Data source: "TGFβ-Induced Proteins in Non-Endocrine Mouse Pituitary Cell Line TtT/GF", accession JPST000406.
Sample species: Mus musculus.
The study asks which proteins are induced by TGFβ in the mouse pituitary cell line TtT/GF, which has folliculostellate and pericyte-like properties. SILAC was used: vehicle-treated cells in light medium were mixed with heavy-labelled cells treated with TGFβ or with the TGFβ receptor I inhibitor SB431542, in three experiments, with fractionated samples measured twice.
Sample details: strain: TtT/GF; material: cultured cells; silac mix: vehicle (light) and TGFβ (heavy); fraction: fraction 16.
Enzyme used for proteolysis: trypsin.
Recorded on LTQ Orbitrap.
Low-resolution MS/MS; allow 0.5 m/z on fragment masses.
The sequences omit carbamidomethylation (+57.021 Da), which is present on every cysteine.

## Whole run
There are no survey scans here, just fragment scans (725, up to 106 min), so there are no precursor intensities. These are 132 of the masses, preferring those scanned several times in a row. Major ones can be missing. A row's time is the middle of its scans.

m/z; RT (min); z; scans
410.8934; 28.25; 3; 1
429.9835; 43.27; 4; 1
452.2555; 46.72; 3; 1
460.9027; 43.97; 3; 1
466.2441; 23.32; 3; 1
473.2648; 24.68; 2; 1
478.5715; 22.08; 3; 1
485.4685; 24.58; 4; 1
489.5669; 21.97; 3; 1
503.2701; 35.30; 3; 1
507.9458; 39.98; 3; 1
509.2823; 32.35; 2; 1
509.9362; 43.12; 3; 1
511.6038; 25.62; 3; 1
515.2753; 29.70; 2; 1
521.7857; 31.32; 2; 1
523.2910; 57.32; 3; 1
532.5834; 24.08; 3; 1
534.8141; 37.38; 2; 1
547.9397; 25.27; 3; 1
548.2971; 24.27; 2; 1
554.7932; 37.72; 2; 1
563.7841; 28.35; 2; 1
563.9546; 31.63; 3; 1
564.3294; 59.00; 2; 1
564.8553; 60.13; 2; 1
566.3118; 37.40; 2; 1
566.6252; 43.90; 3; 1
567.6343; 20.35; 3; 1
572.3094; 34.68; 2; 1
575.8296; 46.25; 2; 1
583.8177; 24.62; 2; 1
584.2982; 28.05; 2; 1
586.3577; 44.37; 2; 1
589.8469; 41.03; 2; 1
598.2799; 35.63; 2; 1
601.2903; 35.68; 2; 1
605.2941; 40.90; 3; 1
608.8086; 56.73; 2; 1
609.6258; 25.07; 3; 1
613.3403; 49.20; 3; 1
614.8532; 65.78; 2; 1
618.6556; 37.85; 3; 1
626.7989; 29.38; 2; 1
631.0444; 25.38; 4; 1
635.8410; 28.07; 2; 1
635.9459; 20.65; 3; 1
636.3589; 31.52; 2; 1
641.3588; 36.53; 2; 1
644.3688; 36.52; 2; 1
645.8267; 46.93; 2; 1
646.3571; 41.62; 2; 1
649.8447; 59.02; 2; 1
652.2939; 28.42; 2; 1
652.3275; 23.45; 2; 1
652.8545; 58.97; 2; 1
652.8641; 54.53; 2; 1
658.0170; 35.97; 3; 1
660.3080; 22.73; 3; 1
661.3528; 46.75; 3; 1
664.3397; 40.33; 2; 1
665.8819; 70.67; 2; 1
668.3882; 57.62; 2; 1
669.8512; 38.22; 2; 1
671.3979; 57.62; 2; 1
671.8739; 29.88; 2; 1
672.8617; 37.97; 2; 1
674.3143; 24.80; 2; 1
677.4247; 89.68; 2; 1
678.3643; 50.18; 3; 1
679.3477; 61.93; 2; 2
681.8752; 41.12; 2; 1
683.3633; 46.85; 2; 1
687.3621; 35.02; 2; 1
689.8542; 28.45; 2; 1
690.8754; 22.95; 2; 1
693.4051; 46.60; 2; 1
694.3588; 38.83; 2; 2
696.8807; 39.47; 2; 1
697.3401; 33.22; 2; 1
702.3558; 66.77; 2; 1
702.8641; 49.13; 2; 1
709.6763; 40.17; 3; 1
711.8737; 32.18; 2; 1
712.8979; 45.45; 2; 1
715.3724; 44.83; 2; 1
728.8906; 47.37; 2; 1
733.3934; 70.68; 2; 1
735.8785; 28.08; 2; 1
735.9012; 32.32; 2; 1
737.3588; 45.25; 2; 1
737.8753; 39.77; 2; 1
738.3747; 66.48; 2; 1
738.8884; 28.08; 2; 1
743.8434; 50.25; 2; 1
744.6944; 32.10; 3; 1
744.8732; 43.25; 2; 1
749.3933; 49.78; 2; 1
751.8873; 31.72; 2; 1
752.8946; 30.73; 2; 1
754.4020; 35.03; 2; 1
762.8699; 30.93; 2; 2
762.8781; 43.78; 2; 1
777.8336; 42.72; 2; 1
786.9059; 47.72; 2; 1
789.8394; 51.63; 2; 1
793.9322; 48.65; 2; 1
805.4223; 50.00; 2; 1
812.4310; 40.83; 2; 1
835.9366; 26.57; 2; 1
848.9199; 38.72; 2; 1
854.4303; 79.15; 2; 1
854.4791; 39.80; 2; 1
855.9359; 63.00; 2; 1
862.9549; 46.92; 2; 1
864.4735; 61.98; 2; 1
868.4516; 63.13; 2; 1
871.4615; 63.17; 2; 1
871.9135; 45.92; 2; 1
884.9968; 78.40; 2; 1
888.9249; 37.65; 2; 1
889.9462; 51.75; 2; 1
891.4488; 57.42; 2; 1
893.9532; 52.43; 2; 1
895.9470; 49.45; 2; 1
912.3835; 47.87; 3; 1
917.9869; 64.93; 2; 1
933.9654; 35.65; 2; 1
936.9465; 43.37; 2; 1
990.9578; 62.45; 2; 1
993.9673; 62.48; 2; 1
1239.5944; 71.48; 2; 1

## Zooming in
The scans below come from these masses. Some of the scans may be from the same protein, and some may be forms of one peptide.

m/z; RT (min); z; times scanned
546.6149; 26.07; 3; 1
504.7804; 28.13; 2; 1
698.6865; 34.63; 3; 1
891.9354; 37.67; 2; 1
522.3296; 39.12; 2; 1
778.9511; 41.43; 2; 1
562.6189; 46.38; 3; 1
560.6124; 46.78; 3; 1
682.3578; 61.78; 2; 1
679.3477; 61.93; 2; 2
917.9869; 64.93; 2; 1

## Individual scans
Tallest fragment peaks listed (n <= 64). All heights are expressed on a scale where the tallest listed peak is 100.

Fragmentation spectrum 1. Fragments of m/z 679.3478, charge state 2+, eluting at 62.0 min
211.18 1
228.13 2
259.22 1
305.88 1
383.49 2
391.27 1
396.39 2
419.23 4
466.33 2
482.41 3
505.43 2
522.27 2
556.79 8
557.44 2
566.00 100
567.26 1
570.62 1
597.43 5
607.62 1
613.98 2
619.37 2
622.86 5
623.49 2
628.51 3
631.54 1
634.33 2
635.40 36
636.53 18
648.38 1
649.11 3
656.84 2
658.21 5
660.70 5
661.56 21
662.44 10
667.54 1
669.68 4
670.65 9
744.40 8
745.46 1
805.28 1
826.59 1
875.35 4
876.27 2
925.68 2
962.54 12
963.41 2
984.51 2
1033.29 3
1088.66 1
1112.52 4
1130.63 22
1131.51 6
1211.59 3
Likeliest peptide: INPASMFDVHVK
Assignment confidence: very high
Competing matches: -
Explained peaks:
* 383.49 = y3
* 482.41 = y4
* 597.43 = y5
* 744.40 = y6
* 875.35 = y7
* 962.54 = y8
* 1130.63 = y10
* 566.00 = y10²⁺
* 622.86 = y11²⁺
* 396.39 = b4
* 1211.59 = b11
* 556.79 = b10²⁺ or y10-H2O²⁺
* 670.65 = precursor-H2O²⁺
* 745.46 = y6 isotope
* 963.41 = y8 isotope
* 1131.51 = y10 isotope

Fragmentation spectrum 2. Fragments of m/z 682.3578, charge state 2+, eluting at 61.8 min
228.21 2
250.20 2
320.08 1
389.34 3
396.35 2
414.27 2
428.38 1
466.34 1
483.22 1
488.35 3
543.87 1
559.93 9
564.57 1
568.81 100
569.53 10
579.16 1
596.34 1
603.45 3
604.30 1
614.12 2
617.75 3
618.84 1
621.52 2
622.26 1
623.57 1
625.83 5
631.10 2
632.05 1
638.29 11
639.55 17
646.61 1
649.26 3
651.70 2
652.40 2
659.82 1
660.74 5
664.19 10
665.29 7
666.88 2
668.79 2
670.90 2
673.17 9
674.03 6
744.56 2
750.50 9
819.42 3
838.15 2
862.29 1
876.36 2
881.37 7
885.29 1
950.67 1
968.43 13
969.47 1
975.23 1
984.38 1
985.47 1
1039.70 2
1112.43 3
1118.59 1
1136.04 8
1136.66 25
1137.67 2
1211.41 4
Relative to scan 1, the neutral mass is about 6.02 Da heavier. Shared peaks include scan 1's b11. Shifted by that mass: scan 1's y3 to 389.34, y4 to 488.35, y5 to 603.45, y6 to 750.50, y7 to 881.37.
Likeliest peptide: INPASMFDVHVK(+6)
Assignment confidence: very high
Competing matches: -
Explained peaks:
* 389.34 = y3
* 488.35 = y4
* 603.45 = y5
* 750.50 = y6
* 881.37 = y7
* 968.43 = y8
* 1039.70 = y9
* 1136.66 = y10
* 568.81 = y10²⁺
* 625.83 = y11²⁺
* 1112.43 = b10
* 1211.41 = b11
* 559.93 = y10-H2O²⁺
* 673.17 = precursor-H2O²⁺
* 604.30 = y5 isotope
* 969.47 = y8 isotope
* 1137.67 = y10 isotope

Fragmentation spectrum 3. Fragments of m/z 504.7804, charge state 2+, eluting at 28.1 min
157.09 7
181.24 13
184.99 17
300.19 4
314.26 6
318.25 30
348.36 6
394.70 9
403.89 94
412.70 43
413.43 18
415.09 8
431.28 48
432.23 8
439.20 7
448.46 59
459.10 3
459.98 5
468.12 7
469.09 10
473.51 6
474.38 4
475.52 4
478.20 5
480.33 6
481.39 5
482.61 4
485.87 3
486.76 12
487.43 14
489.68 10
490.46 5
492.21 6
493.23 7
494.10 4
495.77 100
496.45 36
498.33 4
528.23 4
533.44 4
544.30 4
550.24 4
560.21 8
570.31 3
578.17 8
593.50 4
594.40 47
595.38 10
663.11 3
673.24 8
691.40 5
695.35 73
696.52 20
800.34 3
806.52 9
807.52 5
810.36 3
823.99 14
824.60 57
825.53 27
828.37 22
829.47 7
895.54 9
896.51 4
Likeliest peptide: LAETYLHR(+6)
Assignment confidence: very high
Competing matches: -
Explained peaks:
* 181.24 = y1
* 318.25 = y2
* 431.28 = y3
* 594.40 = y4
* 695.35 = y5
* 348.36 = y5²⁺
* 824.60 = y6
* 412.70 = y6²⁺
* 895.54 = y7
* 448.46 = y7²⁺
* 184.99 = b2
* 314.26 = b3
* 578.17 = b5
* 691.40 = b6
* 828.37 = b7
* 300.19 = y2-H2O
* 806.52 = y6-H2O
* 560.21 = b5-H2O
* 673.24 = b6-H2O
* 810.36 = b7-H2O
* 157.09 = a2
* 495.77 = precursor-H2O²⁺
* 432.23 = y3 isotope
* 595.38 = y4 isotope
* 696.52 = y5 isotope
* 825.53 = y6 isotope
* 829.47 = b7 isotope
* 896.51 = y7 isotope

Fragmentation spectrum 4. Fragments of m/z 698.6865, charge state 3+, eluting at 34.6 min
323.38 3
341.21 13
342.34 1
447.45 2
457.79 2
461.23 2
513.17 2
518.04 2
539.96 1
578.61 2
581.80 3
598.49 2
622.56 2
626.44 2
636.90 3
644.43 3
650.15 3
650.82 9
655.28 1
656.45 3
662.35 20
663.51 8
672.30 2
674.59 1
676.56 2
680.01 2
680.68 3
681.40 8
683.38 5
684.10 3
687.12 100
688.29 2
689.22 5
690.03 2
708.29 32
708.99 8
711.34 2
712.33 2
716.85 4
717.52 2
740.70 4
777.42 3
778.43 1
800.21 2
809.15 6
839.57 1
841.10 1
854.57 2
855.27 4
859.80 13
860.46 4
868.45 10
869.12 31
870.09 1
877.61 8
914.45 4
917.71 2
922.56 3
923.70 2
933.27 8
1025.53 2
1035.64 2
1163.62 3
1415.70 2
Likeliest peptide: QTFTHNPLLQHDPSHPPK
Assignment confidence: very high
Competing matches: -
Explained peaks:
* 341.21 = y3
* 662.35 = y6
* 777.42 = y7
* 914.45 = y8
* 457.79 = y8²⁺
* 683.38 = y12²⁺
* 740.70 = y13²⁺
* 859.80 = y15²⁺
* 933.27 = y16²⁺
* 622.56 = y16³⁺
* 716.85 = b12²⁺
* 877.61 = b15²⁺
* 711.34 = b6-H2O
* 712.33 = b6-NH3
* 922.56 = b8-NH3
* 1163.62 = b10-NH3
* 581.80 = b10-H2O²⁺
* 868.45 = b15-H2O²⁺
* 650.82 = b11-NH3²⁺ or b11-H2O²⁺
* 708.29 = b12-H2O²⁺ or b12-NH3²⁺
* 663.51 = y6 isotope
* 778.43 = y7 isotope
* 923.70 = b8-NH3 isotope

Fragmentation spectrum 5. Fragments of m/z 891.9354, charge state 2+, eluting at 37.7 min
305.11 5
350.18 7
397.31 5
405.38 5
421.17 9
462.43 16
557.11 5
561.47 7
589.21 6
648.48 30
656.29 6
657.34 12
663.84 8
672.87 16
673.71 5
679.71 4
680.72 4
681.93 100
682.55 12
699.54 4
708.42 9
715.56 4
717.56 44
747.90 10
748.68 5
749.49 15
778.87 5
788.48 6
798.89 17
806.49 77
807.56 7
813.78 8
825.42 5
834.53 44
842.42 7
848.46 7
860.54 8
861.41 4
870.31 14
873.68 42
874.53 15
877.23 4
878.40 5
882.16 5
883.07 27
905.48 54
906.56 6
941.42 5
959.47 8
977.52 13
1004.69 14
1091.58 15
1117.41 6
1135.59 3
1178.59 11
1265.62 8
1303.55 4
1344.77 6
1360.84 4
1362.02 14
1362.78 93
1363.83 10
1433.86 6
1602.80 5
Likeliest peptide: DAYAPSSSVVGTSVGSHR(+6)
Assignment confidence: very high
Competing matches: -
Explained peaks:
* 405.38 = y3
* 462.43 = y4
* 561.47 = y5
* 648.48 = y6
* 749.49 = y7
* 806.49 = y8
* 905.48 = y9
* 1004.69 = y10
* 1091.58 = y11
* 1178.59 = y12
* 1265.62 = y13
* 1362.78 = y14
* 681.93 = y14²⁺
* 1433.86 = y15
* 717.56 = y15²⁺
* 798.89 = y16²⁺
* 834.53 = y17²⁺
* 350.18 = b3
* 421.17 = b4
* 878.40 = b9
* 977.52 = b10
* 1135.59 = b12
* 1602.80 = b17
* 788.48 = y8-H2O
* 1344.77 = y14-H2O
* 672.87 = y14-H2O²⁺
* 708.42 = y15-H2O²⁺
* 860.54 = b9-H2O
* 959.47 = b10-H2O
* 1303.55 = b14-H2O
* 1360.84 = b15-H2O
* 883.07 = precursor-H2O²⁺
* 807.56 = y8 isotope
* 861.41 = b9-H2O isotope
* 906.56 = y9 isotope
* 1363.83 = y14 isotope

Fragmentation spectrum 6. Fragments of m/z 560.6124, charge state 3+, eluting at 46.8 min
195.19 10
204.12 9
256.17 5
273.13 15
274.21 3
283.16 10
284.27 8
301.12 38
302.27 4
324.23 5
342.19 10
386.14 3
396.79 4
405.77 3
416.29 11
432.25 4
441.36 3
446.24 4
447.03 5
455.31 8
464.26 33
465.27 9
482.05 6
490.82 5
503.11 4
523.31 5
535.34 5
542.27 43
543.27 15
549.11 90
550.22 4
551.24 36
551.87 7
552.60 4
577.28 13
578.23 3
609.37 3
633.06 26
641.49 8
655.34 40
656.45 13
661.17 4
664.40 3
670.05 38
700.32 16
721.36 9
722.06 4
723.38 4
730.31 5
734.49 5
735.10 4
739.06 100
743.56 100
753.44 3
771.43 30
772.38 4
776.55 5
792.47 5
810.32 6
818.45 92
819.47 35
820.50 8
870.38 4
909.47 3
Likeliest peptide: GHFGPINSVAFHPDGK
Assignment confidence: very high
Competing matches: -
Explained peaks:
* 204.12 = y2
* 416.29 = y4
* 700.32 = y6
* 771.43 = y7
* 641.49 = y12²⁺
* 670.05 = y13²⁺
* 743.56 = y14²⁺
* 195.19 = b2
* 342.19 = b3
* 609.37 = b6
* 723.38 = b7
* 405.77 = b8²⁺
* 909.47 = b9
* 455.31 = b9²⁺
* 490.82 = b10²⁺
* 633.06 = b12²⁺
* 739.06 = b14²⁺
* 535.34 = y5-H2O
* 753.44 = y7-H2O
* 324.23 = b3-H2O
* 772.38 = y7 isotope

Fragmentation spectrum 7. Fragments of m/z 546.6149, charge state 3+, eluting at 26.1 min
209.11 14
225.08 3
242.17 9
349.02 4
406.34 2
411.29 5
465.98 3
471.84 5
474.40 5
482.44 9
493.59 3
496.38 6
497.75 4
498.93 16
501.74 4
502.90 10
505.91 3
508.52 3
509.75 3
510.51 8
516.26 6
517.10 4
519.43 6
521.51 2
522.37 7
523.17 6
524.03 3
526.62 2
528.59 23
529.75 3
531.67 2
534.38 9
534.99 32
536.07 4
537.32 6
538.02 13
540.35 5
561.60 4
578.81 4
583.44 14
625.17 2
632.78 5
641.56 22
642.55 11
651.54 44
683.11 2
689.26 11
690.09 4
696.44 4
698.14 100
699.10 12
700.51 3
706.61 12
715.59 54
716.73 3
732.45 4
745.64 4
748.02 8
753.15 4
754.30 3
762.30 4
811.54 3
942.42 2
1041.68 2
Likeliest peptide: AHKPYTEDLTAHVR
Assignment confidence: very high
Competing matches: -
Explained peaks:
* 411.29 = y3
* 482.44 = y4
* 583.44 = y5
* 696.44 = y6
* 811.54 = y7
* 1041.68 = y9
* 521.51 = y9²⁺
* 651.54 = y11²⁺
* 715.59 = y12²⁺
* 209.11 = b2
* 698.14 = b6
* 942.42 = b8
* 528.59 = b9²⁺
* 578.81 = b10²⁺
* 683.11 = b12²⁺
* 732.45 = b13²⁺
* 706.61 = y12-H2O²⁺
* 699.10 = b6 isotope

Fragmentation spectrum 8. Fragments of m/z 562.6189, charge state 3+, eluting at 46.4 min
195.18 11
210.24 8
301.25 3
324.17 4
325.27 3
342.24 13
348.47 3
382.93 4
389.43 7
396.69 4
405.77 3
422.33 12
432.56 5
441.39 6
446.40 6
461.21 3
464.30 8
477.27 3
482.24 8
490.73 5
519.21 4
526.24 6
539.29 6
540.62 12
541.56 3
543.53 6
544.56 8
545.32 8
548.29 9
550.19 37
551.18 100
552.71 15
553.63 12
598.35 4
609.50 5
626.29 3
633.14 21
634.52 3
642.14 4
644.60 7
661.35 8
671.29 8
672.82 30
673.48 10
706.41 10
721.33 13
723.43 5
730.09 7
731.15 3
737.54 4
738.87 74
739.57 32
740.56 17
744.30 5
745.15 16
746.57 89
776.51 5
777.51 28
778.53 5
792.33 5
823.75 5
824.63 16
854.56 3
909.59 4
Against scan 6, the neutral mass is about 6.02 Da heavier. Recurring here: that scan's b2, b3, b6, b7, b8²⁺, b9, b12²⁺ and b14²⁺. Moved by the same mass, divided by the ion's charge: scan 6's y2 to 210.24, y4 to 422.33, y6 to 706.41, y7 to 777.51, y12²⁺ to 644.60.
Likeliest peptide: GHFGPINSVAFHPDGK(+6)
Assignment confidence: very high
Competing matches: -
Explained peaks:
* 210.24 = y2
* 422.33 = y4
* 706.41 = y6
* 777.51 = y7
* 539.29 = y10²⁺
* 644.60 = y12²⁺
* 672.82 = y13²⁺
* 746.57 = y14²⁺
* 195.18 = b2
* 342.24 = b3
* 609.50 = b6
* 723.43 = b7
* 405.77 = b8²⁺
* 909.59 = b9
* 633.14 = b12²⁺
* 738.87 = b14²⁺
* 778.53 = y7 isotope

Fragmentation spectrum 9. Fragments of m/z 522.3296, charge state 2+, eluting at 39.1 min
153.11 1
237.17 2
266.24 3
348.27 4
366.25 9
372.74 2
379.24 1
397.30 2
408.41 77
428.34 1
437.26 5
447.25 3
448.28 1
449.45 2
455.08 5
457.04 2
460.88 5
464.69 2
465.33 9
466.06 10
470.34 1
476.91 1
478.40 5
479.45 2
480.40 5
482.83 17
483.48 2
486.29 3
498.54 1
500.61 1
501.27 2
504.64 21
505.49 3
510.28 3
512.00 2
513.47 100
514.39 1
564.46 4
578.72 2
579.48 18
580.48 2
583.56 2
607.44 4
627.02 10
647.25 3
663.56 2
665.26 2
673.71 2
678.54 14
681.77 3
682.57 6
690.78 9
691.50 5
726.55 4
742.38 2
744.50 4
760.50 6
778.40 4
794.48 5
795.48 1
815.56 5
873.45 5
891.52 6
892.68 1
Likeliest peptide: LDHVVTIIK(+6)
Assignment confidence: very high
Competing matches: -
Explained peaks:
* 266.24 = y2
* 480.40 = y4
* 579.48 = y5
* 678.54 = y6
* 815.56 = y7
* 408.41 = y7²⁺
* 466.06 = y8²⁺
* 366.25 = b3
* 465.33 = b4
* 564.46 = b5
* 778.40 = b7
* 891.52 = b8
* 348.27 = b3-H2O
* 447.25 = b4-H2O
* 760.50 = b7-H2O
* 513.47 = precursor-H2O²⁺
* 448.28 = b4-H2O isotope
* 580.48 = y5 isotope
* 892.68 = b8 isotope

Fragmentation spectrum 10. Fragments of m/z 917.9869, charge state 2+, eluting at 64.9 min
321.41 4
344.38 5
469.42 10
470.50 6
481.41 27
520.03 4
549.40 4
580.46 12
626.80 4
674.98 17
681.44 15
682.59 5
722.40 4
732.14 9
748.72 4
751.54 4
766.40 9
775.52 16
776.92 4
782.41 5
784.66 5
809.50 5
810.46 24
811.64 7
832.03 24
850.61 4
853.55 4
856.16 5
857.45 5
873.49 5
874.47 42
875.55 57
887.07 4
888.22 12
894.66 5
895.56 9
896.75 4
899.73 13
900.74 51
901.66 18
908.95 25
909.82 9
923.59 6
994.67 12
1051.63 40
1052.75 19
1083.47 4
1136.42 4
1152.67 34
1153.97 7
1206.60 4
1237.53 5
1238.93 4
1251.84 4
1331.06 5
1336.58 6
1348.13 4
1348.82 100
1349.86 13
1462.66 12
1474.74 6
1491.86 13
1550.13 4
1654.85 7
Likeliest peptide: ATISNPVTGALETVHYR(+6)
Assignment confidence: very high
Competing matches: -
Explained peaks:
* 344.38 = y2
* 481.41 = y3
* 580.46 = y4
* 681.44 = y5
* 810.46 = y6
* 923.59 = y7
* 994.67 = y8
* 1051.63 = y9
* 1152.67 = y10
* 1251.84 = y11
* 1348.82 = y12
* 674.98 = y12²⁺
* 1462.66 = y13
* 732.14 = y13²⁺
* 775.52 = y14²⁺
* 832.03 = y15²⁺
* 1491.86 = b15
* 1654.85 = b16
* 873.49 = y16-H2O²⁺
* 469.42 = b5-H2O
* 894.66 = b10-H2O
* 895.56 = b10-NH3
* 1474.74 = b15-NH3
* 766.40 = b8-H2O or y14-H2O²⁺
* 908.95 = precursor-H2O²⁺
* 682.59 = y5 isotope
* 811.64 = y6 isotope
* 896.75 = b10-NH3 isotope
* 1052.75 = y9 isotope
* 1349.86 = y12 isotope

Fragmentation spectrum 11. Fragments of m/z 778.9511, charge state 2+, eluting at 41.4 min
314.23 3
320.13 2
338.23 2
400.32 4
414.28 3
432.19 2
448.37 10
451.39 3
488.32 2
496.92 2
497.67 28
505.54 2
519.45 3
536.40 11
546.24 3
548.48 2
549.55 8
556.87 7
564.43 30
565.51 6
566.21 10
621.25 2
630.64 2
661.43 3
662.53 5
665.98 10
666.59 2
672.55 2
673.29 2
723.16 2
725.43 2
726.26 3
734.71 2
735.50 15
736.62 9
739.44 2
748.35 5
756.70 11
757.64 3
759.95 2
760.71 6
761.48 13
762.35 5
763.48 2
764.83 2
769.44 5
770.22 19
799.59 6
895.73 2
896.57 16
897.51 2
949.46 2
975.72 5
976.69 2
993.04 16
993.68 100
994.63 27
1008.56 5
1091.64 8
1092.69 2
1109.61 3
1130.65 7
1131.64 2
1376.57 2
Likeliest peptide: LLAEHPPHLTPGIR(+6)
Assignment confidence: very high
Competing matches: -
Explained peaks:
* 448.37 = y4
* 549.55 = y5
* 662.53 = y6
* 799.59 = y7
* 400.32 = y7²⁺
* 896.57 = y8
* 993.68 = y9
* 497.67 = y9²⁺
* 1130.65 = y10
* 566.21 = y10²⁺
* 630.64 = y11²⁺
* 665.98 = y12²⁺
* 564.43 = b5
* 661.43 = b6
* 1008.56 = b9
* 1109.61 = b10
* 975.72 = y9-H2O
* 1091.64 = b10-H2O
* 536.40 = a5
* 770.22 = precursor-H2O²⁺
* 565.51 = b5 isotope
* 897.51 = y8 isotope
* 994.63 = y9 isotope
* 1131.64 = y10 isotope

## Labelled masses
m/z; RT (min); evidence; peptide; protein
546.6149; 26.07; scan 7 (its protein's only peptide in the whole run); AHKPYTEDLTAHVR; Galnt18 (rests on one peptide)
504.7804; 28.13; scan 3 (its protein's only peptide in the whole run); LAETYLHR(+6); Ddx6 (rests on one peptide)
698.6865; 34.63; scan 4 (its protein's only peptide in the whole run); QTFTHNPLLQHDPSHPPK; Oxa1l (rests on one peptide)
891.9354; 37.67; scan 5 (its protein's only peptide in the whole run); DAYAPSSSVVGTSVGSHR(+6); Rbm15 (rests on one peptide)
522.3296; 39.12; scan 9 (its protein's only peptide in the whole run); LDHVVTIIK(+6); Prmt1 (rests on one peptide)
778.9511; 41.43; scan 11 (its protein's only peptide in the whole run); LLAEHPPHLTPGIR(+6); Psph (rests on one peptide)
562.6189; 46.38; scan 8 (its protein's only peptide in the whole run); GHFGPINSVAFHPDGK(+6); Eif3i (rests on one peptide)
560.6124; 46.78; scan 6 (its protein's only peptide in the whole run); GHFGPINSVAFHPDGK; Eif3i (rests on one peptide)
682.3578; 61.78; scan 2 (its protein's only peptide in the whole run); INPASMFDVHVK(+6); Pygb (rests on one peptide)
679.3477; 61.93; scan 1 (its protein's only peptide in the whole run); INPASMFDVHVK; Pygb (rests on one peptide)
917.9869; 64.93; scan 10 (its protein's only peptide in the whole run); ATISNPVTGALETVHYR(+6); P4ha1 (rests on one peptide)